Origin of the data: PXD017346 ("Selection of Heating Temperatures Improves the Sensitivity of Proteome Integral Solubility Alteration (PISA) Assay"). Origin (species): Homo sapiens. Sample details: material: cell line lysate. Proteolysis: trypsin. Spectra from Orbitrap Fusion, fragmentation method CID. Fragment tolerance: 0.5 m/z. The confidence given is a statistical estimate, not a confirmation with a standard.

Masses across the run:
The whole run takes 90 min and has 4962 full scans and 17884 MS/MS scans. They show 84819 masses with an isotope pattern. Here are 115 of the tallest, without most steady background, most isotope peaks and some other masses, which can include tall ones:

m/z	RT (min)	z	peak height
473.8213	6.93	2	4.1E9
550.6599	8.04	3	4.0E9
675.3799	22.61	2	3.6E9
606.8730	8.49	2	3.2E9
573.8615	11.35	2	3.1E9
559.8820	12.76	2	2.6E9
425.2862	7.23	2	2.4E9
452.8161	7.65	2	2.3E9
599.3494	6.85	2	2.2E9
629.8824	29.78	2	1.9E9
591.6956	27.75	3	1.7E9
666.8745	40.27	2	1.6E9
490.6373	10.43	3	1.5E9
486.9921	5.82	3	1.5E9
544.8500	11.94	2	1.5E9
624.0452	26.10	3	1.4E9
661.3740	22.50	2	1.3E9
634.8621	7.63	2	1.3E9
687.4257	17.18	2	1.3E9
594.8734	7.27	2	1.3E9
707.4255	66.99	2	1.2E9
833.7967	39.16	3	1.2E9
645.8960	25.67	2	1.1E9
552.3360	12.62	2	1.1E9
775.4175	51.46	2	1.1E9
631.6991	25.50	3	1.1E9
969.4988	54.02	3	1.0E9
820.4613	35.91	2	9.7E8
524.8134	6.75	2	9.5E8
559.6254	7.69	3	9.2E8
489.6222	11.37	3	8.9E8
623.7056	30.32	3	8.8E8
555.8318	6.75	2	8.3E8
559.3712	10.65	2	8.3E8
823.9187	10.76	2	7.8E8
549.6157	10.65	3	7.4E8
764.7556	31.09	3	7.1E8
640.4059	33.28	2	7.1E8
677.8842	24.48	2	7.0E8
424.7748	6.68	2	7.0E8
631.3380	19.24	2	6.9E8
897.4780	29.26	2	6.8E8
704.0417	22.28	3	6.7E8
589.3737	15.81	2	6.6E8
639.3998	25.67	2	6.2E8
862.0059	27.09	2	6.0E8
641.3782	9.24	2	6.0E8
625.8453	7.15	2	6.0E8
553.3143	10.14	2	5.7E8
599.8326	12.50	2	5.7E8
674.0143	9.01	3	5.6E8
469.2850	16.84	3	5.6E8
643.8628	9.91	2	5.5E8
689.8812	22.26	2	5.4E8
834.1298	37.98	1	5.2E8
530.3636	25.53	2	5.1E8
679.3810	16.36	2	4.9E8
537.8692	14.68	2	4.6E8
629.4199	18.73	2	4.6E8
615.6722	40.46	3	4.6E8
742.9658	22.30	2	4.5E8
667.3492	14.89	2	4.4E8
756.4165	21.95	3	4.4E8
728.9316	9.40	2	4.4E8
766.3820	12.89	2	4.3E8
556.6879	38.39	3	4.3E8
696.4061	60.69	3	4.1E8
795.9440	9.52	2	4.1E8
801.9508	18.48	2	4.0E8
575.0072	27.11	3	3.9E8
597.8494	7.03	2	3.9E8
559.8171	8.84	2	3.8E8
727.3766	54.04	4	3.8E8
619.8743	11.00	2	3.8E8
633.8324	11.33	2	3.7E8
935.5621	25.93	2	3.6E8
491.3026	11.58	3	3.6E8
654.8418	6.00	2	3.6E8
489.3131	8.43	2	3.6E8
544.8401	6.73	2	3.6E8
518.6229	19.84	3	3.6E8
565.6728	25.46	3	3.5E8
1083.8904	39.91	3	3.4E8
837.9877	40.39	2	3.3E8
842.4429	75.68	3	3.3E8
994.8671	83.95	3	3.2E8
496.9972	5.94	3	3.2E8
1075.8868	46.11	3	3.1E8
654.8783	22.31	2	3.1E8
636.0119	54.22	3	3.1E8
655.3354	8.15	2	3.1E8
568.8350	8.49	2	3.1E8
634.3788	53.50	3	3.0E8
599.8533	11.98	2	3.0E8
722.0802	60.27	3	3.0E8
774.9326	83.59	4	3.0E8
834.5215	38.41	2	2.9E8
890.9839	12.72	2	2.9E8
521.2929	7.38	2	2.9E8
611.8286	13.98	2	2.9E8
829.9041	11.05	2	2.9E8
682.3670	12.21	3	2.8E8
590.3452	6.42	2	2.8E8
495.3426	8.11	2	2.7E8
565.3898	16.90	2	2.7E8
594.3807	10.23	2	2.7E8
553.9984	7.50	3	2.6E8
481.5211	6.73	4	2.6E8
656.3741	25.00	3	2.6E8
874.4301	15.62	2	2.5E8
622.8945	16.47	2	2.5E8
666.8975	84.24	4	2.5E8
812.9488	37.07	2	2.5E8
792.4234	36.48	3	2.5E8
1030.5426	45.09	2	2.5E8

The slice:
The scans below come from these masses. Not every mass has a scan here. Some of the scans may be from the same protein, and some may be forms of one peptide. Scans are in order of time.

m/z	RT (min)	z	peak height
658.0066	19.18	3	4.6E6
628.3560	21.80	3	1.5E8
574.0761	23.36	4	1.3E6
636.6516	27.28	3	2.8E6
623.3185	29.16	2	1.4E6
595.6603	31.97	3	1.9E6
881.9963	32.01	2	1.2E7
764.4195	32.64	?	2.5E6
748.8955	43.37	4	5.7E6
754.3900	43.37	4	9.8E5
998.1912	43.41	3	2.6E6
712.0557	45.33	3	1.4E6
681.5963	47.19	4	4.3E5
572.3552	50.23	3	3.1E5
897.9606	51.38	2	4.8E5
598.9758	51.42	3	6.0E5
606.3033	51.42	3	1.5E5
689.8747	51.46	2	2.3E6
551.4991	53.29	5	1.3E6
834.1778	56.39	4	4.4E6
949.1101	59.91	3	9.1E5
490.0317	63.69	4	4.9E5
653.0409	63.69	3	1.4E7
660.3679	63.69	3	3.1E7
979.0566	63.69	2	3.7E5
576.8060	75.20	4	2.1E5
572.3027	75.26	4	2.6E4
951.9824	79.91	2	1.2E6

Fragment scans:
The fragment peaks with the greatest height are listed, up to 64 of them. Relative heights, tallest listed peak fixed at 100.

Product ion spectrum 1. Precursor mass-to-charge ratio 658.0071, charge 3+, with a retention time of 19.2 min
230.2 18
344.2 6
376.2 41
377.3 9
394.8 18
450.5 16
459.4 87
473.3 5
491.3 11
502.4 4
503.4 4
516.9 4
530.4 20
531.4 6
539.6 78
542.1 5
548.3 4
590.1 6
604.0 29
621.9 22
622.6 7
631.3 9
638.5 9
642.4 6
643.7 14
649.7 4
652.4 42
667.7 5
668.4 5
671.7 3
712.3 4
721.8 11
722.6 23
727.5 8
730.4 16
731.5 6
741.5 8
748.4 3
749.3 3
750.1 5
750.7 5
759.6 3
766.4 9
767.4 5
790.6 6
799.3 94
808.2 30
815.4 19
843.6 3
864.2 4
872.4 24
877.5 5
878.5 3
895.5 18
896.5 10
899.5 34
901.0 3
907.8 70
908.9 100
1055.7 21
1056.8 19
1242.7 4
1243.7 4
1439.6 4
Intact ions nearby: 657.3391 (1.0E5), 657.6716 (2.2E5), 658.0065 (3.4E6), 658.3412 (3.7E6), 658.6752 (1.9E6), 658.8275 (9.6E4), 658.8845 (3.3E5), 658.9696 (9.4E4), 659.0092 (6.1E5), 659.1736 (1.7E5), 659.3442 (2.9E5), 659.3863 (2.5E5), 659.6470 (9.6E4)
Marked peaks: 376.2 [y1 +K[+229.1629]] | 491.3 [y2 +D] | 638.5 [y3 +F] | 766.4 [y4 +Q] | 895.5 [y5 +E] | 516.9 [y6^2 +D[+21.9819]] | 1242.7 [y8 +PI] | 621.9 [y8^2] | 721.8 [y10^2 +TV] | 344.2 [b1 +[+229.1629]-N] | 631.3 [b4 +GET] | 730.4 [b5 +V] | 539.6 [b8^2 +PID[+21.9819]] | 604.0 [b9^2 +E] | 741.5 [b11^2 +QF] | 799.3 [b12^2 +D] | 473.3 [y2-18] | 748.4 [y4-18] | 749.3 [y4-17] | 877.5 [y5-18] | 712.3 [b5-18] | 502.4 [a3] | 530.4 [b3 or b8-18^2] | 377.3 [y1 isotope] | 731.5 [b5 isotope] | 767.4 [y4 isotope] | 896.5 [y5 isotope] | 1243.7 [y8 isotope]
Proposed sequence: [+229.1629]-NGETVPIDEQFDK[+229.1629] plus a sodium ion in place of a proton (+21.982 Da), site not determined
Certainty: 0.90
Other possibilities: n/a
Source protein: Kinesin-1 heavy chain (KIF5B, P33176)

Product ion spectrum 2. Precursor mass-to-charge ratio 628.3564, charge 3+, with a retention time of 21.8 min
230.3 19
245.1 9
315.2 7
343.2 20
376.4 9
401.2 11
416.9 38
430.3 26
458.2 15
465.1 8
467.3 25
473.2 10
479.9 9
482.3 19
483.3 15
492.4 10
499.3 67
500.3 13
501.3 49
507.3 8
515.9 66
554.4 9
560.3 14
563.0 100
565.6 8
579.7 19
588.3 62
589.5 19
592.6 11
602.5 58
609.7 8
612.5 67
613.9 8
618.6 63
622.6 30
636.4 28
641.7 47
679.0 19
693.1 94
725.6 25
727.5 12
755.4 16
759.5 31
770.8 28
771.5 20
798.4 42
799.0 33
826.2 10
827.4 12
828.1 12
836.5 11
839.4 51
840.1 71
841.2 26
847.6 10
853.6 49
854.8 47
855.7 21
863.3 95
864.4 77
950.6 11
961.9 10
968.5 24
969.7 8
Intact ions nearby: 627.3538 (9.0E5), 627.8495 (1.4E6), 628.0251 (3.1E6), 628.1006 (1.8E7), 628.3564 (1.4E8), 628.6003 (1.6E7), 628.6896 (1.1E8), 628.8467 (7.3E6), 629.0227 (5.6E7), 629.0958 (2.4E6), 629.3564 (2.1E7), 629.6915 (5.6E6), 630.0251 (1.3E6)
Marked peaks: 499.3 [y4] | 612.5 [y5 +L] | 725.6 [y6 +L] | 853.6 [y7 +Q] | 968.5 [y8 +D] | 563.0 [y9^2 +R] | 727.5 [y12^2 +AEE] | 770.8 [y13^2 +S] | 343.2 [b1 +[+229.1629]-L] | 430.3 [b2 +S] | 501.3 [b3 +A] | 759.5 [b5 +EE] | 515.9 [b7^2 +RD] | 636.4 [b9^2 +QL] | 693.1 [b10^2 +L] | 798.4 [b12^2 +PN] | 482.3 [y4-17] | 836.5 [y7-17] | 950.6 [y8-18] | 315.2 [a1] | 622.6 [prec-18^3] | 500.3 [y4 isotope] | 969.7 [y8 isotope]
Proposed sequence: [+229.1629]-LSAEERDQLLPNLR
Certainty: 0.99
Other possibilities: n/a
Source protein: Pterin-4-alpha-carbinolamine dehydratase (PCBD1, P61457)

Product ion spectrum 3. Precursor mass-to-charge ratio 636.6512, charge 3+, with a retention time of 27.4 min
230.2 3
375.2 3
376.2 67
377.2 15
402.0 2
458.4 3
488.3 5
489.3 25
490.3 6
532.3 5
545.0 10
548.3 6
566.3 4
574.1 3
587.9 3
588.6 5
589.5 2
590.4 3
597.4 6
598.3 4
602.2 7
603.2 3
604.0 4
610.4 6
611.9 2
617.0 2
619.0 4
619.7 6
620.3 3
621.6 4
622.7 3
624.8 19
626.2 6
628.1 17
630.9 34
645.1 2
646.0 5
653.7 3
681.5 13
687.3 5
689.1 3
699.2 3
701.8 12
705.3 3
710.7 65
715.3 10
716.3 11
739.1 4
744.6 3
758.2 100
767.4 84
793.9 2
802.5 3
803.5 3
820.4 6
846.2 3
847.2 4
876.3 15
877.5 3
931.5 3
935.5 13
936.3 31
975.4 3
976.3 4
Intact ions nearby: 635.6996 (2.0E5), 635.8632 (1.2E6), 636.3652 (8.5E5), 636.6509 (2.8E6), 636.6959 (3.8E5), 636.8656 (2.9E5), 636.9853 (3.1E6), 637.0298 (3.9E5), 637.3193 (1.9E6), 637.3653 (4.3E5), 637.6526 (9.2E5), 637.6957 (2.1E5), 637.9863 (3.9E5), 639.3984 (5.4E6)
Marked peaks: 376.2 [y1 +K[+229.1629]] | 489.3 [y2 +L] | 590.4 [y3 +T] | 705.3 [y4 +D] | 820.4 [y5 +D] | 597.4 [y8^2 +MEL] | 602.2 [b6] | 715.3 [b7 +I] | 975.4 [b9 +ME] | 545.0 [b10^2 +L] | 710.7 [b13^2 +DDT] | 802.5 [y5-18] | 701.8 [b13-18^2 or b13-17^2] | 716.3 [y11-17^2 or y11-18^2] | 630.9 [prec-18^3] | 377.2 [y1 isotope] | 490.3 [y2 isotope] | 603.2 [b6 isotope]
Proposed sequence: C[+57.0215]GNQAAIMELDDTLK[+229.1629]
Certainty: 0.99
Other possibilities: n/a
Source protein: Serine/threonine-protein phosphatase 2A catalytic subunit alpha isoform (PPP2CA, P67775) (or a close relative)

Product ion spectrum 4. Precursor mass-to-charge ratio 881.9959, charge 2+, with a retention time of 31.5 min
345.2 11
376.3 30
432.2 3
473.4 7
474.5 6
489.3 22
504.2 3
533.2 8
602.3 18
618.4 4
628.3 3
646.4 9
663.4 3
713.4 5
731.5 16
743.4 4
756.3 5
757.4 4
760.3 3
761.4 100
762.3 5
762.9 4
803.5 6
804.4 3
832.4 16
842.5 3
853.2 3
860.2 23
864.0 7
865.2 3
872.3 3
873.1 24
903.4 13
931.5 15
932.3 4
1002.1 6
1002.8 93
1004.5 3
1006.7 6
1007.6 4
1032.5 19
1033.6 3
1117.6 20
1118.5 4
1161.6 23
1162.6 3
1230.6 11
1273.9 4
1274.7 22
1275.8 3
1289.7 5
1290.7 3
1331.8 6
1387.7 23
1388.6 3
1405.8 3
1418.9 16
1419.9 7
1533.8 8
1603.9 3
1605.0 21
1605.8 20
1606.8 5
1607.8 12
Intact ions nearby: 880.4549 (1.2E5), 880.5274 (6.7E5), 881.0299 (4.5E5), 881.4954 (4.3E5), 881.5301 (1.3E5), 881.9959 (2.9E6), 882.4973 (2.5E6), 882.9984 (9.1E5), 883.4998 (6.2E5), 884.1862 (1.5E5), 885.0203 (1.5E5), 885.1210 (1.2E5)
Marked peaks: 376.3 [y1 +K[+229.1629]] | 489.3 [y2 +I] | 602.3 [y3 +I] | 731.5 [y4 +E] | 860.2 [y5 +E] | 931.5 [y6 +A] | 1002.8 [y7 +A] | 1117.6 [y8 +D] | 1230.6 [y9 +L] | 1331.8 [y10 +T] | 1418.9 [y11 +S] | 345.2 [b1 +[+229.1629]-D] | 432.2 [b2 +S] | 533.2 [b3 +T] | 646.4 [b4 +L] | 761.4 [b5 +D] | 832.4 [b6 +A] | 903.4 [b7 +A] | 1032.5 [b8 +E] | 1161.6 [b9 +E] | 1274.7 [b10 +I] | 1387.7 [b11 +I] | 713.4 [y4-18] | 842.5 [y5-18] | 628.3 [b4-18] | 743.4 [b5-18] | 618.4 [a4] | 1004.5 [a8] | 873.1 [prec-18^2] | 762.3 [b5 isotope] | 932.3 [y6 isotope] | 1033.6 [b8 isotope] | 1118.5 [y8 isotope] | 1162.6 [b9 isotope] | 1275.8 [b10 isotope] | 1388.6 [b11 isotope] | 1419.9 [y11 isotope]
Proposed sequence: [+229.1629]-DSTLDAAEEIIK[+229.1629]
Certainty: 0.99
Other possibilities: n/a
Source protein: Kynurenine--oxoglutarate transaminase 3 (KYAT3, Q6YP21)

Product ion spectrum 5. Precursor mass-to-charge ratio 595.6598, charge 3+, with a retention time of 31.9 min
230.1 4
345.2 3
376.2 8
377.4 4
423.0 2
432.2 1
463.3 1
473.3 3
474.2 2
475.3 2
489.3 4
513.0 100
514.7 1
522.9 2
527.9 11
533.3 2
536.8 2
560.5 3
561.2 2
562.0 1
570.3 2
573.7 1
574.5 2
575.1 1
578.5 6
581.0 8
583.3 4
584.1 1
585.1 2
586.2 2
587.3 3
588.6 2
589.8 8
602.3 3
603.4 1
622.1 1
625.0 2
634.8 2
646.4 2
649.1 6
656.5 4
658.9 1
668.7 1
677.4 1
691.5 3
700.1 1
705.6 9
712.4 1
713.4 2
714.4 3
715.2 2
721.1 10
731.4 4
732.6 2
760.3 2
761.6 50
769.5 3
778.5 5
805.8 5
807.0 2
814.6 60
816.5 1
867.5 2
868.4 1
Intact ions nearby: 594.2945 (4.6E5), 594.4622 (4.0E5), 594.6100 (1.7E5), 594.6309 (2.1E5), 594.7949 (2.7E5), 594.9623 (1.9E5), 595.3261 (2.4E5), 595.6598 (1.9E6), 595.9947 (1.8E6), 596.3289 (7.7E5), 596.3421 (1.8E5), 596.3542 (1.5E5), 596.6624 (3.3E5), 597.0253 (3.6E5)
Compared with scan 4, this peptide measures about 21.98 Da heavier. Shared peaks include scan 4's b1, b5, y1, y2, y3 and y4.
Marked peaks: 376.2 [y1 +K[+229.1629]] | 489.3 [y2 +I] | 602.3 [y3 +I] | 731.4 [y4 +E] | 513.0 [y7^2 +AAE[+21.9819]] | 570.3 [y8^2 +D] | 721.1 [y11^2 +STL] | 345.2 [b1 +[+229.1629]-D] | 761.6 [b5] | 527.9 [b8^2 +AAE[+21.9819]] | 705.6 [b11^2 +EII] | 714.4 [y4-17] | 589.8 [prec-18^3] | 603.4 [y3 isotope] | 732.6 [y4 isotope]
Proposed sequence: [+229.1629]-DSTLDAAEEIIK[+229.1629] with a sodium ion in place of a proton (+21.982 Da) (unlocalised)
Certainty: 0.90
Other possibilities: n/a
Source protein: Kynurenine--oxoglutarate transaminase 3 (KYAT3, Q6YP21)

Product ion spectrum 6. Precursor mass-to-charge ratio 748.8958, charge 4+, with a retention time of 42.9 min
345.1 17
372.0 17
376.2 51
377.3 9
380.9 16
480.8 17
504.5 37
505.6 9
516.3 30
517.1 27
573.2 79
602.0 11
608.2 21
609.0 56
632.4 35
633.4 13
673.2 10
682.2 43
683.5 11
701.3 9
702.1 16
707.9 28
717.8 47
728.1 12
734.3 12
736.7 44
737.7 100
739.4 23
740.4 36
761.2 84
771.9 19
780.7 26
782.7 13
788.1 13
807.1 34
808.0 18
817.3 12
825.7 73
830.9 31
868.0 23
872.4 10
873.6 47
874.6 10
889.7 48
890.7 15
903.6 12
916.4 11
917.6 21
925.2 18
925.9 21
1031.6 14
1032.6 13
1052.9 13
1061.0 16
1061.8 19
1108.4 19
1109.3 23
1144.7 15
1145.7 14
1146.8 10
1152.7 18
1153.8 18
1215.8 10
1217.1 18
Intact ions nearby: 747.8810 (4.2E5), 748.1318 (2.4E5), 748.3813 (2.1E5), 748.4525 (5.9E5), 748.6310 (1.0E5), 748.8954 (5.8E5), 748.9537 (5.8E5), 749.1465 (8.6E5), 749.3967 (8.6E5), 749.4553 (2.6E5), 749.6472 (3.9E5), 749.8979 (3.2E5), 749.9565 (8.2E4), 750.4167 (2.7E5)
Marked peaks: 376.2 [y1 +K[+229.1629]] | 504.5 [y2 +Q] | 632.4 [y3 +Q] | 380.9 [y4^2 +Q] | 873.6 [y5 +L] | 602.0 [y8^2 +NNT] | 761.2 [y11^2 +SAC[+57.0215]] | 825.7 [y12^2 +E] | 889.7 [y13^2 +Q] | 925.2 [y14^2 +A] | 903.6 [b6] | 1031.6 [b8 +GA] | 1144.7 [b9 +L] | 1215.8 [b10 +A] | 736.7 [b12^2 +QE] | 780.7 [b13^2 +S] | 728.1 [b12-18^2] | 807.1 [b14-18^2] | 377.3 [y1 isotope] | 505.6 [y2 isotope] | 633.4 [y3 isotope] | 874.6 [y5 isotope]
Proposed sequence: [+229.1629]-IMSTLQGALAQESAC[+57.0215]NNTLQQQK[+229.1629]
Certainty: 0.99
Other possibilities: n/a
Source protein: Mitotic checkpoint serine/threonine-protein kinase BUB1 beta (BUB1B, O60566)

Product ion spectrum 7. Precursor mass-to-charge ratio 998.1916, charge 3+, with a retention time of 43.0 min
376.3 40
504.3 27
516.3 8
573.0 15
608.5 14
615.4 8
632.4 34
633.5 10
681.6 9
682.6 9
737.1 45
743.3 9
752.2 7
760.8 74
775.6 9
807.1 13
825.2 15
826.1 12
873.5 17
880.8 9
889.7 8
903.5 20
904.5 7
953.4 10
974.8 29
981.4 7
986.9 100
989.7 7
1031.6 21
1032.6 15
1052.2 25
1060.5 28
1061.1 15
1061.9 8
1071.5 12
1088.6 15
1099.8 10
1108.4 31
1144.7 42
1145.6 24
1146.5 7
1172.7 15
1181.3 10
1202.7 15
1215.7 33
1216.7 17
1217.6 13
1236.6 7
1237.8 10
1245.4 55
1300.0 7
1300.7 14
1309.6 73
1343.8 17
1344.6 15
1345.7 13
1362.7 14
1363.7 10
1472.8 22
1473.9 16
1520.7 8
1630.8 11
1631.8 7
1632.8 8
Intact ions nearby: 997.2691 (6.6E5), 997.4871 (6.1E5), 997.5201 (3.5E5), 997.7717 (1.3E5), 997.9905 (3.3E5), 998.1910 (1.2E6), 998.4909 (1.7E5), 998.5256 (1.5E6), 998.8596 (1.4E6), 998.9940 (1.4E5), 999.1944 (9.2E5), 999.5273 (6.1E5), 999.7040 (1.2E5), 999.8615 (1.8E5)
Same neutral mass as scan 6, at another charge and at about the same time. The peaks in common include that scan's b12^2, y1, y2, y3, y5, y11^2, y12^2 and y13^2.
Marked peaks: 376.3 [y1 +K[+229.1629]] | 504.3 [y2 +Q] | 632.4 [y3 +Q] | 873.5 [y5 +LQ] | 1088.6 [y7 +NT] | 1202.7 [y8 +N] | 1362.7 [y9 +C[+57.0215]] | 1520.7 [y11 +SA] | 760.8 [y11^2] | 825.2 [y12^2 +E] | 889.7 [y13^2 +Q] | 981.4 [y15^2 +LA] | 903.5 [b6] | 1031.6 [b8 +GA] | 516.3 [b8^2] | 1144.7 [b9 +L] | 573.0 [b9^2] | 1215.7 [b10 +A] | 608.5 [b10^2] | 1343.8 [b11 +Q] | 1472.8 [b12 +E] | 737.1 [b12^2] | 1630.8 [b14 +SA] | 953.4 [b16^2 +C[+57.0215]N] | 1060.5 [b18^2 +NT] | 1181.3 [b20^2 +LQ] | 1245.4 [b21^2 +Q] | 1309.6 [b22^2 +Q] | 615.4 [y3-17] | 1632.8 [y12-17] | 807.1 [b14-18^2] | 1108.4 [b19-18^2] | 1300.0 [b22-18^2] | 633.5 [y3 isotope] | 904.5 [b6 isotope] | 1032.6 [b8 isotope] | 1145.6 [b9 isotope] | 1344.6 [b11 isotope] | 1363.7 [y9 isotope] | 1473.9 [b12 isotope]
Proposed sequence: [+229.1629]-IMSTLQGALAQESAC[+57.0215]NNTLQQQK[+229.1629]
Certainty: 0.99
Other possibilities: n/a
Source protein: Mitotic checkpoint serine/threonine-protein kinase BUB1 beta (BUB1B, O60566)

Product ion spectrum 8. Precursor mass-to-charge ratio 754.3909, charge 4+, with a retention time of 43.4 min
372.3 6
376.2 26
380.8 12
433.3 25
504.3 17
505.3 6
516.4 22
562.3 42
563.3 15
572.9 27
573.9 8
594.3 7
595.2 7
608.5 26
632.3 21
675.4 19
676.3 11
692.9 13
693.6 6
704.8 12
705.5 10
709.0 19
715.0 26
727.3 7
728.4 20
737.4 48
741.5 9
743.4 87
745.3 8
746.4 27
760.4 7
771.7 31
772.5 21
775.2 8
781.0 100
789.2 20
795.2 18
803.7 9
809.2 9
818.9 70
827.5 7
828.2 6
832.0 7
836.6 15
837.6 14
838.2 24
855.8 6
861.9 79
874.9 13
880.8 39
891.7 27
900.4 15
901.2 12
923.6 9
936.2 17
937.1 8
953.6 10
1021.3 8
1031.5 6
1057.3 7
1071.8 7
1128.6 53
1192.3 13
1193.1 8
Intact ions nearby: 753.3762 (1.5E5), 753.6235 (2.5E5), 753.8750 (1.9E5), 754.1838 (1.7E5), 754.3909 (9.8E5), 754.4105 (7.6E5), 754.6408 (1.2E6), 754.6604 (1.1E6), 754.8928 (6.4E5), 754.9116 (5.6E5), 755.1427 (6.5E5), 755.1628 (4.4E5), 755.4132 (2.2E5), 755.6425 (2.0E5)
Marked peaks: no ion series assigned
Proposed sequence: unknown

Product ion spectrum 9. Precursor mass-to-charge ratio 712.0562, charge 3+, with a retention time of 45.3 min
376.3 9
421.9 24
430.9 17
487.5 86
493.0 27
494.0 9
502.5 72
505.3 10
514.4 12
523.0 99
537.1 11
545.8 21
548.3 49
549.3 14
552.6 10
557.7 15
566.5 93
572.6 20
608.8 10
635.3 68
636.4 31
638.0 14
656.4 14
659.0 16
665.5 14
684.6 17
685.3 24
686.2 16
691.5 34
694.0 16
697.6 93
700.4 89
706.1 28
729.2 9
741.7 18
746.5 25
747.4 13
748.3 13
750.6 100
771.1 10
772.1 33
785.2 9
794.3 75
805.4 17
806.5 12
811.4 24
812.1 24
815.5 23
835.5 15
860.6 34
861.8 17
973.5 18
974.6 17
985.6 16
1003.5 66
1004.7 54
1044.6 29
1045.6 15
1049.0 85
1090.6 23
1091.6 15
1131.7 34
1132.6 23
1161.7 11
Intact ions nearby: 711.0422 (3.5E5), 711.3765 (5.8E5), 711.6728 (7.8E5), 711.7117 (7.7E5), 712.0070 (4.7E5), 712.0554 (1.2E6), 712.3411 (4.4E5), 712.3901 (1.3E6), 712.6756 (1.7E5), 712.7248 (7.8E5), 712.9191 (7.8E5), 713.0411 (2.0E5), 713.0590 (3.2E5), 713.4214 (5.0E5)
Marked peaks: 548.3 [y4] | 635.3 [y5 +S] | 805.4 [y7 +GL] | 1003.5 [y9 +PT] | 502.5 [y9^2] | 1090.6 [y10 +S] | 545.8 [y10^2] | 1161.7 [y11 +A] | 638.0 [y12^2 +L] | 860.6 [b6] | 973.5 [b7 +L] | 1044.6 [b8 +A] | 1131.7 [b9 +S] | 566.5 [b9^2] | 665.5 [b11^2 +PT] | 694.0 [b12^2 +G] | 750.6 [b13^2 +L] | 794.3 [b14^2 +S] | 549.3 [y4 isotope] | 636.4 [y5 isotope] | 1045.6 [b8 isotope] | 1091.6 [y10 isotope] | 1132.6 [b9 isotope]
Proposed sequence: [+229.1629]-MNANSLLASPTGLSPYLR
Certainty: 0.99
Other possibilities: n/a
Source protein: Cryptochrome-1 (CRY1, Q16526) (or a close relative)

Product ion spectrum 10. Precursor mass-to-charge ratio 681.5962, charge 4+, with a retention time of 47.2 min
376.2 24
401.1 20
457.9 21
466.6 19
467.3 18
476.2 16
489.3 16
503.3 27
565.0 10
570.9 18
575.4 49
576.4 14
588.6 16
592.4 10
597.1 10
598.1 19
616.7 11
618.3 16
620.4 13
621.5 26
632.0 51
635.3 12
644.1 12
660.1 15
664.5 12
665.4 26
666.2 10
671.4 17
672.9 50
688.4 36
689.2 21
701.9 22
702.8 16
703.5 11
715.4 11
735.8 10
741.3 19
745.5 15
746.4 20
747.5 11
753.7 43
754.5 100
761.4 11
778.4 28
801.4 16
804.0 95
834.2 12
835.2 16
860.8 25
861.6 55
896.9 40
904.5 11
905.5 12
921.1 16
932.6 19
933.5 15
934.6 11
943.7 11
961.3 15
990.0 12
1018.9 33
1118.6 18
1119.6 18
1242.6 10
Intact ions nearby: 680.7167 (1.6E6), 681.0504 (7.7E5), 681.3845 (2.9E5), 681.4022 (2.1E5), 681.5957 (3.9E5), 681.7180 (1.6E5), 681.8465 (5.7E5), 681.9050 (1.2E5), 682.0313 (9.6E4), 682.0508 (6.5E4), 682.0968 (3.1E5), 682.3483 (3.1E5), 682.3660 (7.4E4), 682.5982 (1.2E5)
Marked peaks: 632.0 [y11^2] | 753.7 [y13^2 +MI] | 896.9 [y16^2 +ADV] | 961.3 [y17^2 +E] | 1018.9 [y18^2 +D] | 575.4 [b3 +[+229.1629]-VFV] | 932.6 [b6 +LDE] | 1118.6 [b8 +AD] | 688.4 [b4 or y12^2] | 576.4 [b3 isotope]
Proposed sequence: [+229.1629]-VFVLDEADVMIDTQGFSDHSIR
Certainty: 0.90
Other possibilities: n/a
Source protein: ATP-dependent RNA helicase DDX25 (DDX25, Q9UHL0)

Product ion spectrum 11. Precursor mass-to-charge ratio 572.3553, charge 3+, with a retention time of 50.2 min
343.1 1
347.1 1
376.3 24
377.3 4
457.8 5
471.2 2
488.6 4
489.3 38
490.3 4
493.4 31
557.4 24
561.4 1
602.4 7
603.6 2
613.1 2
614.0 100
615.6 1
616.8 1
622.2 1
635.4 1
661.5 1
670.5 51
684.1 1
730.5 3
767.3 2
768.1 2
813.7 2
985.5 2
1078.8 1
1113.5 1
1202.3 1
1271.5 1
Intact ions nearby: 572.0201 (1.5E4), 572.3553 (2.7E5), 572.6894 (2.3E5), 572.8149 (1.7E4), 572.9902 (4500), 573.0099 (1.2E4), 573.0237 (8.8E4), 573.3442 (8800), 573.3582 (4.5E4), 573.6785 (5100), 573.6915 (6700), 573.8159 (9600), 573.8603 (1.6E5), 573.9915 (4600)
Marked peaks: 376.3 [y1 +K[+229.1629]] | 489.3 [y2 +I] | 602.4 [y3 +L] | 730.5 [y4 +Q] | 457.8 [b6^2] | 985.5 [b7 +A] | 493.4 [b7^2] | 557.4 [b8^2 +Q] | 614.0 [b9^2 +L] | 670.5 [b10^2 +I] | 377.3 [y1 isotope] | 490.3 [y2 isotope] | 603.6 [y3 isotope]
Proposed sequence: [+229.1629]-LPPTEFAQLIK[+229.1629]
Certainty: 0.99
Other possibilities: n/a
Source protein: Serine/threonine-protein kinase SIK3 (SIK3, Q9Y2K2)

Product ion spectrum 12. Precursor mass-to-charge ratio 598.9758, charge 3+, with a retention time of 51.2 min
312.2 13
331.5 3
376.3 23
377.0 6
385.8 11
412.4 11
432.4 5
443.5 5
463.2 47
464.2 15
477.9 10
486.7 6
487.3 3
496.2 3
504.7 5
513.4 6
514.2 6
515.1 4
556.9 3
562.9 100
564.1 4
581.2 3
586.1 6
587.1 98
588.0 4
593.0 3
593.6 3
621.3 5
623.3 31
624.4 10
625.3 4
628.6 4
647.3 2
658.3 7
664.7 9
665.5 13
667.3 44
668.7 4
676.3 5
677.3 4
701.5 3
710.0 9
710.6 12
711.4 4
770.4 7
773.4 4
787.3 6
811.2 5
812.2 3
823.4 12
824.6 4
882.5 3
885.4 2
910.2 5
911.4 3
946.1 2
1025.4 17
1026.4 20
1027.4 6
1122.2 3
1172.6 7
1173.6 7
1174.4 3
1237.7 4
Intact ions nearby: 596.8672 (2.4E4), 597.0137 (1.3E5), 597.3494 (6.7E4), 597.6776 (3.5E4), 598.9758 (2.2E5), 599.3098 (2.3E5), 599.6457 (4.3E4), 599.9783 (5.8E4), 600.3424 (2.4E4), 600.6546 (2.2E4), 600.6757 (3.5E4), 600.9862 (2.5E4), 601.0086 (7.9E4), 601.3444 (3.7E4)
Marked peaks: 376.3 [y1 +K[+229.1629]] | 463.2 [y2 +S] | 623.3 [y3 +C[+57.0215]] | 312.2 [y3^2] | 770.4 [y4 +F] | 385.8 [y4^2] | 885.4 [y5 +D] | 710.0 [y10^2] | 676.3 [b4] | 823.4 [b5 +F] | 412.4 [b5^2] | 1025.4 [b7 +SD] | 513.4 [b7^2] | 1172.6 [b8 +F] | 587.1 [b8^2] | 667.3 [b9^2 +C[+57.0215]] | 710.6 [b10^2 +S] | 477.9 [y6-18^2] | 464.2 [y2 isotope] | 624.4 [y3 isotope] | 824.6 [b5 isotope]
Proposed sequence: [+229.1629]-FGELFSDFC[+57.0215]SK[+229.1629]
Certainty: 0.99
Other possibilities: n/a
Source protein: Mediator of RNA polymerase II transcription subunit 12 (MED12, Q93074)

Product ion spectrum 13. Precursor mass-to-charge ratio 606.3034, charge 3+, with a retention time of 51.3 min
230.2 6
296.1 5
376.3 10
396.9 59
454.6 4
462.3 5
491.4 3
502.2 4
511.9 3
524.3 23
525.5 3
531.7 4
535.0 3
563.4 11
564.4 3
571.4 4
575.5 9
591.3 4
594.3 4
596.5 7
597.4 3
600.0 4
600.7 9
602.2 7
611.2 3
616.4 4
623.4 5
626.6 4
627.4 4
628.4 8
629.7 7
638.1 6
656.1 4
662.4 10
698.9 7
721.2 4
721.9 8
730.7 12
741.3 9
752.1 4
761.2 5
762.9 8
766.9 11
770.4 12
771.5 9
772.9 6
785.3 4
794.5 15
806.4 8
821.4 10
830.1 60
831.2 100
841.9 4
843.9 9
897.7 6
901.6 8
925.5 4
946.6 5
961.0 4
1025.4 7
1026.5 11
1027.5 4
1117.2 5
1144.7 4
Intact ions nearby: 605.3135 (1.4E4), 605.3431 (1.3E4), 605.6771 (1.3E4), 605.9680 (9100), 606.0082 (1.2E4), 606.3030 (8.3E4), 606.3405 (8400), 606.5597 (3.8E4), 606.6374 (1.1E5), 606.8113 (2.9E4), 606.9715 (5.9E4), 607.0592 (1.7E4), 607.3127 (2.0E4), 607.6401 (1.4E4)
Marked peaks: 376.3 [y1 +K[+229.1629]] | 623.4 [y3 +C[+57.0215]S] | 770.4 [y4 +F] | 571.4 [y7^2 +FSD[+21.9819]] | 563.4 [b3 +[+229.1629]-FGE] | 524.3 [b7^2] | 600.7 [prec-18^3] | 564.4 [b3 isotope]
Proposed sequence: [+229.1629]-FGELFSDFC[+57.0215]SK[+229.1629] and a sodium ion in place of a proton (+21.982 Da), position not fixed by the fragments
Certainty: 0.40
Other possibilities: n/a
Source protein: Mediator of RNA polymerase II transcription subunit 12 (MED12, Q93074), if the peptide is right

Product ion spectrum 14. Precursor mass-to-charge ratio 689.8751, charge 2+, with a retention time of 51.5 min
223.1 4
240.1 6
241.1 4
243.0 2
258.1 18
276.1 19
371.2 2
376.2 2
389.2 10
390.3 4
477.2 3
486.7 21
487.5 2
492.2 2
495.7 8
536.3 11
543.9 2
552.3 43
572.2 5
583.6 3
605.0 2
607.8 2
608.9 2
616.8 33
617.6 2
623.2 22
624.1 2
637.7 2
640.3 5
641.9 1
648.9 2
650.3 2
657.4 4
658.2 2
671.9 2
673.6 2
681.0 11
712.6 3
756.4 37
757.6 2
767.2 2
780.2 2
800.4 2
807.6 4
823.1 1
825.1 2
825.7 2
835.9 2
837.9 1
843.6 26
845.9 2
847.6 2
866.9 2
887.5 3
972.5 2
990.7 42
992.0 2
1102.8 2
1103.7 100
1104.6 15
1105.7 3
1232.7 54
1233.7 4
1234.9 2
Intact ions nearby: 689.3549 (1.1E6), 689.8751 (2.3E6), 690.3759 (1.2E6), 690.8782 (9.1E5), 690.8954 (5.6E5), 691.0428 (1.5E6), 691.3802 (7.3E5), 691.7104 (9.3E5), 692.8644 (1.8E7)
Marked peaks: 276.1 [y2 +EQ] | 389.2 [y3 +I] | 536.3 [y4 +F] | 623.2 [y5 +S] | 807.6 [y7 +LA] | 572.2 [b3 +[+229.1629]-DIN] | 756.4 [b5 +LA] | 843.6 [b6 +S] | 990.7 [b7 +F] | 1103.7 [b8 +I] | 1232.7 [b9 +E] | 258.1 [y2-18] | 972.5 [b7-18] | 657.4 [a4] | 681.0 [prec-18^2] | 624.1 [y5 isotope] | 757.6 [b5 isotope] | 1104.6 [b8 isotope] | 1233.7 [b9 isotope]
Proposed sequence: [+229.1629]-DINLASFIEQ
Certainty: 0.99
Other possibilities: n/a
Source protein: Pterin-4-alpha-carbinolamine dehydratase (PCBD1, P61457)

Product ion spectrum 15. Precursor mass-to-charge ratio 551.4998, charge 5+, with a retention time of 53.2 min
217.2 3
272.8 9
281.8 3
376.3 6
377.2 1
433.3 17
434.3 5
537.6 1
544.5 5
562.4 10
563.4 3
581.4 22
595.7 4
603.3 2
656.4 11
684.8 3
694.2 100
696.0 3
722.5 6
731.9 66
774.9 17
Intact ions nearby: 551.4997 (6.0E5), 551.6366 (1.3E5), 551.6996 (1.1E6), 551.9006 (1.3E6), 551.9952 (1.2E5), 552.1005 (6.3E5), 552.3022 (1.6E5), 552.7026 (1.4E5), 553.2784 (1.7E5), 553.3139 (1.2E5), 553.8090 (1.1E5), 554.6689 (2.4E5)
Marked peaks: no ion series assigned
Proposed sequence: no peptide assigned

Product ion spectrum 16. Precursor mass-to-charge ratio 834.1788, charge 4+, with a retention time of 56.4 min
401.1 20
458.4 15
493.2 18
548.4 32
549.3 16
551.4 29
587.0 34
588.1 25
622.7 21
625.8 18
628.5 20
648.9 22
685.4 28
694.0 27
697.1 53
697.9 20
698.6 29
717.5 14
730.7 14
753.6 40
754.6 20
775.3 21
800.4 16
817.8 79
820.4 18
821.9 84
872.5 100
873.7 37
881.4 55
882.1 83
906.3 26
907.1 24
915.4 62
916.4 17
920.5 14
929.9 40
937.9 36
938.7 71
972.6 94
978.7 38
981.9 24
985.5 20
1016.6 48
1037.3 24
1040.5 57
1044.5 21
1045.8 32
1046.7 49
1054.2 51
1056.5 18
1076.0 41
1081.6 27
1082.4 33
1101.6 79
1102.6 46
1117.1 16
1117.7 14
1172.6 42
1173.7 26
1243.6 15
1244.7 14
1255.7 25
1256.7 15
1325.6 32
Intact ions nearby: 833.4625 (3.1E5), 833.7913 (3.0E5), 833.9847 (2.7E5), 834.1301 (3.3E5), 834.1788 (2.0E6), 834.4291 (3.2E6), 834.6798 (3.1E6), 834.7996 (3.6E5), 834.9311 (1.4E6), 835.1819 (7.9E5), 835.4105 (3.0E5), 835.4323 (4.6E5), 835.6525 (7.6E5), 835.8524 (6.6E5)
Marked peaks: 548.4 [y4] | 685.4 [y5 +H] | 800.4 [y6 +D] | 1044.5 [y8 +ED] | 1101.6 [y9 +G] | 551.4 [y9^2] | 1172.6 [y10 +A] | 587.0 [y10^2] | 1243.6 [y11 +A] | 694.0 [y18^3] | 1076.0 [y19^2 +A] | 717.5 [y19^3] | 872.5 [b6] | 985.5 [b7 +L] | 1056.5 [b8 +A] | 1255.7 [b10 +QA] | 628.5 [b10^2] | 697.1 [b11^2 +H] | 753.6 [b12^2 +I] | 881.4 [b14^2 +QQ] | 937.9 [b15^2 +L] | 981.9 [b16^2 +S] | 1081.6 [b18^2 +EA] | 1117.1 [b19^2 +A] | 1325.6 [b23^2] | 978.7 [b25^3 +HF] | 1016.6 [b26^3 +L] | 1054.2 [b27^3 +I] | 458.4 [b2 or y7^2] | 915.4 [y7 or y16^2] | 1102.6 [y9 isotope] | 1173.7 [y10 isotope] | 1244.7 [y11 isotope] | 1256.7 [b10 isotope]
Proposed sequence: [+229.1629]-VEELGDLAQAHIQQLSEAAGEDDHFLIR
Certainty: 0.99
Other possibilities: n/a
Source protein: RAB7A-interacting MON1-CCZ1 complex subunit 1 (RIMOC1, A6NDU8)

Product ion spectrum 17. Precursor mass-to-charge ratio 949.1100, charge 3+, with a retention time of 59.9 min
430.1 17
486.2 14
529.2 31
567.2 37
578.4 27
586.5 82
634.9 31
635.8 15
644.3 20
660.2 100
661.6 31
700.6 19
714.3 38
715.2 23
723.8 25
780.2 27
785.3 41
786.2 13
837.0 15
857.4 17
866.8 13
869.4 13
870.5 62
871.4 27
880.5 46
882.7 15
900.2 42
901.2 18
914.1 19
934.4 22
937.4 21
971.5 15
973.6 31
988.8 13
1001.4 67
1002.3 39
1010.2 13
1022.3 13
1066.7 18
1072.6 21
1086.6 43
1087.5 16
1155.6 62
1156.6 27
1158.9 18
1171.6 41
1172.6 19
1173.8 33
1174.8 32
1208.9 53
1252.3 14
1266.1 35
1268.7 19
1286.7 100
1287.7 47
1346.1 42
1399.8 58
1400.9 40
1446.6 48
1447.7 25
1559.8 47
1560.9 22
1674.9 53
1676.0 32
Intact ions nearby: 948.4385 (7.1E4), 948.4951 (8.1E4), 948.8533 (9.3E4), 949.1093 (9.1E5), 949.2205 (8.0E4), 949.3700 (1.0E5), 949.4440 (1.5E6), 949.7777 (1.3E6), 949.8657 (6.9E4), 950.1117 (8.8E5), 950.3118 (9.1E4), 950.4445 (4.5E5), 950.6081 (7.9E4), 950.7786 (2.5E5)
Marked peaks: 430.1 [y3 +NC[+57.0215]H] | 567.2 [y4 +H] | 714.3 [y5 +F] | 785.3 [y6 +A] | 900.2 [y7 +D] | 1001.4 [y8 +T] | 1171.6 [y10 +GL] | 586.5 [y10^2] | 1446.6 [y12 +C[+57.0215]D] | 723.8 [y12^2] | 837.0 [y14^2 +IL] | 880.5 [y15^2 +S] | 988.8 [y17^2 +TD] | 1158.9 [y20^2 +MPL] | 1252.3 [y22^2 +GE] | 529.2 [b3 +[+229.1629]-IGE] | 660.2 [b4 +M] | 870.5 [b6 +PL] | 971.5 [b7 +T] | 1086.6 [b8 +D] | 1173.8 [b9 +S] | 1399.8 [b11 +IL] | 700.6 [b11^2] | 1674.9 [b13 +C[+57.0215]D] | 866.8 [b14^2 +G] | 973.6 [b16^2 +LT] | 1066.7 [b18^2 +DA] | 1208.9 [b20^2 +FH] | 1266.1 [b21^2 +N] | 1346.1 [b22^2 +C[+57.0215]] | 1155.6 [b9-18] | 1268.7 [b10-18] | 857.4 [b14-18^2] | 914.1 [b15-18^2] | 1022.3 [b17-18^2] | 780.2 [y13^2 or b12^2] | 1286.7 [b10 or y11] | 1559.8 [b12 or y13] | 786.2 [y6 isotope] | 871.4 [b6 isotope] | 901.2 [y7 isotope] | 1002.3 [y8 isotope] | 1087.5 [b8 isotope] | 1156.6 [b9-18 isotope] | 1172.6 [y10 isotope] | 1400.9 [b11 isotope] | 1447.7 [y12 isotope] | 1676.0 [b13 isotope]
Proposed sequence: [+229.1629]-IGEMPLTDSILC[+57.0215]DGLTDAFHNC[+57.0215]H
Certainty: 0.99
Other possibilities: n/a
Source protein: Acetyl-CoA acetyltransferase, cytosolic (ACAT2, Q9BWD1)

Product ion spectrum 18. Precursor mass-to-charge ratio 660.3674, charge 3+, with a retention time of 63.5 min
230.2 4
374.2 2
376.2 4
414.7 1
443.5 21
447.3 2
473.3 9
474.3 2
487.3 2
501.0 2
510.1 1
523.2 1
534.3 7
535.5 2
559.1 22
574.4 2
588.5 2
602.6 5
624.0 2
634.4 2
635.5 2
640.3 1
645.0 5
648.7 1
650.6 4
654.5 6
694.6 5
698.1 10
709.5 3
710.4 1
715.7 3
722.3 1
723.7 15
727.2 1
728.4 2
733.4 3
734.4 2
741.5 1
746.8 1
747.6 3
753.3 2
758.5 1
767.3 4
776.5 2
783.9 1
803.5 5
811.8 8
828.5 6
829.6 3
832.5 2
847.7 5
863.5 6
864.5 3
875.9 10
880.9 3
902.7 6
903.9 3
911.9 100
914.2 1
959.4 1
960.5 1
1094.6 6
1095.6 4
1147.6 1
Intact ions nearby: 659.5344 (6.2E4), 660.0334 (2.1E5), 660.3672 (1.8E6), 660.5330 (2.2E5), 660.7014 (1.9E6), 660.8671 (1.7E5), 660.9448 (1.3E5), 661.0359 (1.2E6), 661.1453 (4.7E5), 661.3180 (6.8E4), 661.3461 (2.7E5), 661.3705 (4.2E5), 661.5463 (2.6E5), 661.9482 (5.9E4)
Marked peaks: 376.2 [y1 +K[+229.1629]] | 534.3 [y3 +SA] | 863.5 [y6 +SIE] | 803.5 [y12^2] | 634.4 [b4] | 733.4 [b5 +V] | 559.1 [b8^2 +VFD[+21.9819]] | 723.7 [b11^2 +SIE] | 654.5 [prec-18^3] | 535.5 [y3 isotope] | 734.4 [b5 isotope] | 864.5 [y6 isotope]
Proposed sequence: [+229.1629]-GSIFVVFDSIESAK[+229.1629] with a sodium ion in place of a proton (+21.982 Da); the site is not settled
Certainty: 0.40
Other possibilities: n/a
Source protein: Lupus La protein (SSB, P05455), if the peptide is right

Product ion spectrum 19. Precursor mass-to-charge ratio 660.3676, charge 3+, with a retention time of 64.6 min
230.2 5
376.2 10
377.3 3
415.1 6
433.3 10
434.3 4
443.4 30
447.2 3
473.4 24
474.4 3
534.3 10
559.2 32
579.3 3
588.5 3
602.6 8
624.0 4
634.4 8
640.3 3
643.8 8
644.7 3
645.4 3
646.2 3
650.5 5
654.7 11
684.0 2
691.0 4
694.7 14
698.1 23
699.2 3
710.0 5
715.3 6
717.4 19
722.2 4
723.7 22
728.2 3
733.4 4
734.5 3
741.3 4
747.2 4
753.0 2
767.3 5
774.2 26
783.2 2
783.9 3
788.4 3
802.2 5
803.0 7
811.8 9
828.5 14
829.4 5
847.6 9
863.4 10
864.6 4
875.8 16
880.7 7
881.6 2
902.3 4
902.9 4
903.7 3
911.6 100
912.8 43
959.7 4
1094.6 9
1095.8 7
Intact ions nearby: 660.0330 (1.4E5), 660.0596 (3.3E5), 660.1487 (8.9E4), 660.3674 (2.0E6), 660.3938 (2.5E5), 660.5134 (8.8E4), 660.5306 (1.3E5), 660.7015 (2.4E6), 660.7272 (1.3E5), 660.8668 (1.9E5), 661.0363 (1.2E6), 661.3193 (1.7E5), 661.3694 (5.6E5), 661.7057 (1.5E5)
Marked peaks: 376.2 [y1 +K[+229.1629]] | 447.2 [y2 +A] | 534.3 [y3 +S] | 863.4 [y6 +SIE] | 624.0 [y9^2 +VFD[+21.9819]] | 634.4 [b4] | 733.4 [b5 +V] | 559.2 [b8^2 +VFD[+21.9819]] | 723.7 [b11^2 +SIE] | 645.4 [y4-18] | 654.7 [prec-18^3] | 377.3 [y1 isotope] | 864.6 [y6 isotope]
Proposed sequence: [+229.1629]-GSIFVVFDSIESAK[+229.1629] with a sodium ion in place of a proton (+21.982 Da); the site is not settled
Certainty: 0.40
Other possibilities: n/a
Source protein: Lupus La protein (SSB, P05455), if the peptide is right

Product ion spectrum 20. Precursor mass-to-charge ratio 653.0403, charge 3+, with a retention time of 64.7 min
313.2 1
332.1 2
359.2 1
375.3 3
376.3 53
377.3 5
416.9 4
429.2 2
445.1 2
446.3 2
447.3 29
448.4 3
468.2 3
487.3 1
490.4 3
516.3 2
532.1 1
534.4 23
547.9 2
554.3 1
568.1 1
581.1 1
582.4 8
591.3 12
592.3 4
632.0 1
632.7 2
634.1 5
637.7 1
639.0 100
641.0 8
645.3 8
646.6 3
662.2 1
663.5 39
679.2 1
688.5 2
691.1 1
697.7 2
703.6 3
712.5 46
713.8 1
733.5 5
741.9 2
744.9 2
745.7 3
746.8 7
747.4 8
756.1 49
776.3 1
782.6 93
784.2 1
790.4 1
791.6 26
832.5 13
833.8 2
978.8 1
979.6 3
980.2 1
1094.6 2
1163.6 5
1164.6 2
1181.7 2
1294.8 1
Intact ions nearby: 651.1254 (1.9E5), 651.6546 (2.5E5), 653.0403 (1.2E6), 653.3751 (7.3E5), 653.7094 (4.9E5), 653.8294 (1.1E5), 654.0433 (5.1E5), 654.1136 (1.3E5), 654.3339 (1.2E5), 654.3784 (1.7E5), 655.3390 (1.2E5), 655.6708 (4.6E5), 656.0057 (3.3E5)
Marked peaks: 376.3 [y1 +K[+229.1629]] | 447.3 [y2 +A] | 534.4 [y3 +S] | 663.5 [y4 +E] | 733.5 [b5] | 832.5 [b6 +V] | 979.6 [b7 +F] | 1094.6 [b8 +D] | 547.9 [b8^2] | 1181.7 [b9 +S] | 591.3 [b9^2] | 1294.8 [b10 +I] | 712.5 [b11^2 +E] | 756.1 [b12^2 +S] | 791.6 [b13^2 +A] | 516.3 [y3-18] | 645.3 [y4-18] | 1163.6 [b9-18] | 582.4 [b9-18^2] | 639.0 [b10-18^2] | 703.6 [b11-18^2] | 782.6 [b13-18^2] | 377.3 [y1 isotope] | 448.4 [y2 isotope] | 1164.6 [b9-18 isotope]
Proposed sequence: [+229.1629]-GSIFVVFDSIESAK[+229.1629]
Certainty: 0.99
Other possibilities: n/a
Source protein: Lupus La protein (SSB, P05455)

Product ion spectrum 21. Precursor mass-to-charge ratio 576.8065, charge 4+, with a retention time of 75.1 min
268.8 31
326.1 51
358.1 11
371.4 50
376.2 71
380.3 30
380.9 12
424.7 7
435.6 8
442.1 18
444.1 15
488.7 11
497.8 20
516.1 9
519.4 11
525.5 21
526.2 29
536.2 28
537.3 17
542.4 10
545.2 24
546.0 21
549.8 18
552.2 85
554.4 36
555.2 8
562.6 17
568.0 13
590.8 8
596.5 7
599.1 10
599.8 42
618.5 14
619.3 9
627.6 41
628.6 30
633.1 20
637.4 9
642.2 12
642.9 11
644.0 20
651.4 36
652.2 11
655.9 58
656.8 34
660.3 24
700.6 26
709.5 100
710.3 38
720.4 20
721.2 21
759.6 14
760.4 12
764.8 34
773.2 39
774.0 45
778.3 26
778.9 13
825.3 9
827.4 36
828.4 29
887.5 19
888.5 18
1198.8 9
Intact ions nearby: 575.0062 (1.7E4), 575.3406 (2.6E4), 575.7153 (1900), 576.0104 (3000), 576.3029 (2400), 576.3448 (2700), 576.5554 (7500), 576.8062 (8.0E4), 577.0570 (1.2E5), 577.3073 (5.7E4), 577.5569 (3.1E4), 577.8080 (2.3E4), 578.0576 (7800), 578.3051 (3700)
Marked peaks: 376.2 [y1 +K[+229.1629]] | 536.2 [y2 +C[+57.0215]] | 268.8 [y2^2] | 651.4 [y3 +D] | 326.1 [y3^2] | 497.8 [y6^2 +EDV] | 554.4 [y7^2 +L] | 627.6 [y8^2 +F] | 709.5 [y9^2 +Y] | 773.2 [y10^2 +Q] | 660.3 [b4] | 759.6 [b5 +V] | 887.5 [b6 +Q] | 526.2 [b7^2 +Y] | 599.8 [b8^2 +F] | 655.9 [b9^2 +L] | 720.4 [b10^2 +E] | 778.3 [b11^2 +D] | 827.4 [b12^2 +V] | 358.1 [y1-18] | 545.2 [a3 or y7-18^2]
Proposed sequence: [+229.1629]-VLMSVQYFLEDVDC[+57.0215]K[+229.1629]
Certainty: 0.99
Other possibilities: n/a
Source protein: Protein kinase C delta type (PRKCD, Q05655)

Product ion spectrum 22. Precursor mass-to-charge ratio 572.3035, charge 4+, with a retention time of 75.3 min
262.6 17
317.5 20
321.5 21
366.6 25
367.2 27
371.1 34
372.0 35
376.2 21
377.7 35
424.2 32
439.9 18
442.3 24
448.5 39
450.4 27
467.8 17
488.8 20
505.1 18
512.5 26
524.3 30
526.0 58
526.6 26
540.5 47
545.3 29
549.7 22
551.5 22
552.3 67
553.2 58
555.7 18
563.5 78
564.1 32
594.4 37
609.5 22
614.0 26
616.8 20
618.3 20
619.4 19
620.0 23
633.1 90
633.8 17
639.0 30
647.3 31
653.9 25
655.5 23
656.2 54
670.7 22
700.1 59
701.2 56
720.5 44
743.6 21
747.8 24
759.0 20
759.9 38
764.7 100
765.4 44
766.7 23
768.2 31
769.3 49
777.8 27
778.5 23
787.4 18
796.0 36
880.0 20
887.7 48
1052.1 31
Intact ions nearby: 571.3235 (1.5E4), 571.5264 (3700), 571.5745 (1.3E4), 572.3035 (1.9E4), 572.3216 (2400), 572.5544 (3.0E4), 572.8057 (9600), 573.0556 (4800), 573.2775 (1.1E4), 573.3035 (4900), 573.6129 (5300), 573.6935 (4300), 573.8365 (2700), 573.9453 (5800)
Relative to scan 21, this peptide measures about 18.01 Da lighter. Recurring here: scan 21's b6, b7^2, b9^2, b10^2 and y1. Moved by the same mass, divided by the ion's charge: scan 21's y3^2 to 317.5, y6^2 to 488.8, y10^2 to 764.7.
Marked peaks: 376.2 [y1 +K[+229.1629]] | 317.5 [y3^2 +D[-18.0106]C[+57.0215]] | 488.8 [y6^2 +EDV] | 764.7 [y10^2] | 442.3 [b2 +[+229.1629]-VL] | 887.7 [b6] | 526.0 [b7^2 +Y] | 656.2 [b9^2 +FL] | 720.5 [b10^2 +E] | 545.3 [y7^2 or a3]
Proposed sequence: [+229.1629]-VLMSVQYFLEDVD[-18.0106]C[+57.0215]K[+229.1629]
Certainty: 0.85
Other possibilities: n/a
Source protein: Protein kinase C delta type (PRKCD, Q05655)

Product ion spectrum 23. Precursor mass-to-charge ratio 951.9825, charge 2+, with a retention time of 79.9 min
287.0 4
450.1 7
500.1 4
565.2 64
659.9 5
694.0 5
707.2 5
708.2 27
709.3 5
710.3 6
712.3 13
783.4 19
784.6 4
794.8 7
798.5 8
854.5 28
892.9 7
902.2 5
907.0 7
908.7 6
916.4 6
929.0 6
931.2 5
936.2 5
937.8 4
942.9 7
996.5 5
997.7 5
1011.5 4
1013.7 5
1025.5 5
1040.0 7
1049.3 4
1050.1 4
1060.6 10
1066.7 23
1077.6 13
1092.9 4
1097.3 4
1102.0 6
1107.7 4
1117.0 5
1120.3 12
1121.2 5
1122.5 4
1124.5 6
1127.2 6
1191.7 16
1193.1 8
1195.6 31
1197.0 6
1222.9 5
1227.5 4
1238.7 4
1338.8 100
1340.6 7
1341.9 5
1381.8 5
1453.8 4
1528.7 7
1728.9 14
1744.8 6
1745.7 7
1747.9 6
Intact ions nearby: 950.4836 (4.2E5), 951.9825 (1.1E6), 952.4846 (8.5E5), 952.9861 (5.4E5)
Marked peaks: 708.2 [y5] | 1120.3 [y9] | 1191.7 [y10 +A] | 1338.8 [y11 +F] | 1453.8 [y12 +D] | 450.1 [b2 +[+229.1629]-GY] | 565.2 [b3 +D] | 712.3 [b4 +F] | 783.4 [b5 +A] | 854.5 [b6 +A] | 1066.7 [b8 +VL] | 1195.6 [b9 +E] | 1381.8 [b10 +W] | 1528.7 [b11 +F] | 1728.9 [b13 +AE] | 709.3 [y5 isotope] | 1121.2 [y9 isotope]
Proposed sequence: [+229.1629]-GYDFAAVLEWFAER
Certainty: 0.99
Other possibilities: n/a
Source protein: EH domain-containing protein 3 (EHD3, Q9NZN3) (or a close relative)

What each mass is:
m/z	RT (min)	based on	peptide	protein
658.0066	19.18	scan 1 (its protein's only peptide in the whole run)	[+229.1629]-NGETVPIDEQFDK[+229.1629], carrying a sodium ion in place of a proton (+21.982 Da) at an undetermined site	KIF5B (rests on one peptide)
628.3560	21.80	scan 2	[+229.1629]-LSAEERDQLLPNLR	PCBD1
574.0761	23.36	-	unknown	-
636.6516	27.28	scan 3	C[+57.0215]GNQAAIMELDDTLK[+229.1629]	PPP2CA (or a close relative)
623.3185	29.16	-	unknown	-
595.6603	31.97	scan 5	[+229.1629]-DSTLDAAEEIIK[+229.1629] plus a sodium ion in place of a proton (+21.982 Da), site not determined	KYAT3
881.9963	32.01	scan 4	[+229.1629]-DSTLDAAEEIIK[+229.1629]	KYAT3
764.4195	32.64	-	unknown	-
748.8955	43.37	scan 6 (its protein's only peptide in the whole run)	[+229.1629]-IMSTLQGALAQESAC[+57.0215]NNTLQQQK[+229.1629]	BUB1B (rests on one peptide)
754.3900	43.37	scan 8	unknown	-
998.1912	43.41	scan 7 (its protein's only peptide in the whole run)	[+229.1629]-IMSTLQGALAQESAC[+57.0215]NNTLQQQK[+229.1629]	BUB1B (rests on one peptide)
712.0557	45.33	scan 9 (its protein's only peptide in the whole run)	[+229.1629]-MNANSLLASPTGLSPYLR	CRY1 (or a close relative) (rests on one peptide)
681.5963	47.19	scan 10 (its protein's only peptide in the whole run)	[+229.1629]-VFVLDEADVMIDTQGFSDHSIR	DDX25 (rests on one peptide)
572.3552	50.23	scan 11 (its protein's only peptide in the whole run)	[+229.1629]-LPPTEFAQLIK[+229.1629]	SIK3 (rests on one peptide)
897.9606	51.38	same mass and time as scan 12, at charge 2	[+229.1629]-FGELFSDFC[+57.0215]SK[+229.1629]	MED12
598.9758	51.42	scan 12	[+229.1629]-FGELFSDFC[+57.0215]SK[+229.1629]	MED12
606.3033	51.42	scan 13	[+229.1629]-FGELFSDFC[+57.0215]SK[+229.1629], carrying a sodium ion in place of a proton (+21.982 Da) at an undetermined site (only a guess)	MED12, if the peptide is right
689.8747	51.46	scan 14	[+229.1629]-DINLASFIEQ	PCBD1
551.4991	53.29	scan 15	unknown	-
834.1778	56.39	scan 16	[+229.1629]-VEELGDLAQAHIQQLSEAAGEDDHFLIR	RIMOC1
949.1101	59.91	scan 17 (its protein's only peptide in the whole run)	[+229.1629]-IGEMPLTDSILC[+57.0215]DGLTDAFHNC[+57.0215]H	ACAT2 (rests on one peptide)
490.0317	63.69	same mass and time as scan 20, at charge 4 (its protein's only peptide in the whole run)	[+229.1629]-GSIFVVFDSIESAK[+229.1629]	SSB (rests on one peptide)
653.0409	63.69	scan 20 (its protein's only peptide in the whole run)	[+229.1629]-GSIFVVFDSIESAK[+229.1629]	SSB (rests on one peptide)
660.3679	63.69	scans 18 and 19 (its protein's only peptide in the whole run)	[+229.1629]-GSIFVVFDSIESAK[+229.1629] with a sodium ion in place of a proton (+21.982 Da); the site is not settled (only a guess)	SSB, if the peptide is right (rests on one peptide)
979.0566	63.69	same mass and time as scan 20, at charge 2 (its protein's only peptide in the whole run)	[+229.1629]-GSIFVVFDSIESAK[+229.1629]	SSB (rests on one peptide)
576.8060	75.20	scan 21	[+229.1629]-VLMSVQYFLEDVDC[+57.0215]K[+229.1629]	PRKCD
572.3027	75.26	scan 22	[+229.1629]-VLMSVQYFLEDVD[-18.0106]C[+57.0215]K[+229.1629]	PRKCD
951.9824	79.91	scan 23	[+229.1629]-GYDFAAVLEWFAER	EHD3 (or a close relative)

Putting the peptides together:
- Scans 2 and 14: 2 peptides of Pterin-4-alpha-carbinolamine dehydratase (PCBD1, P61457). These scans cover residues 8-21 and 89-98 of its 104 residues.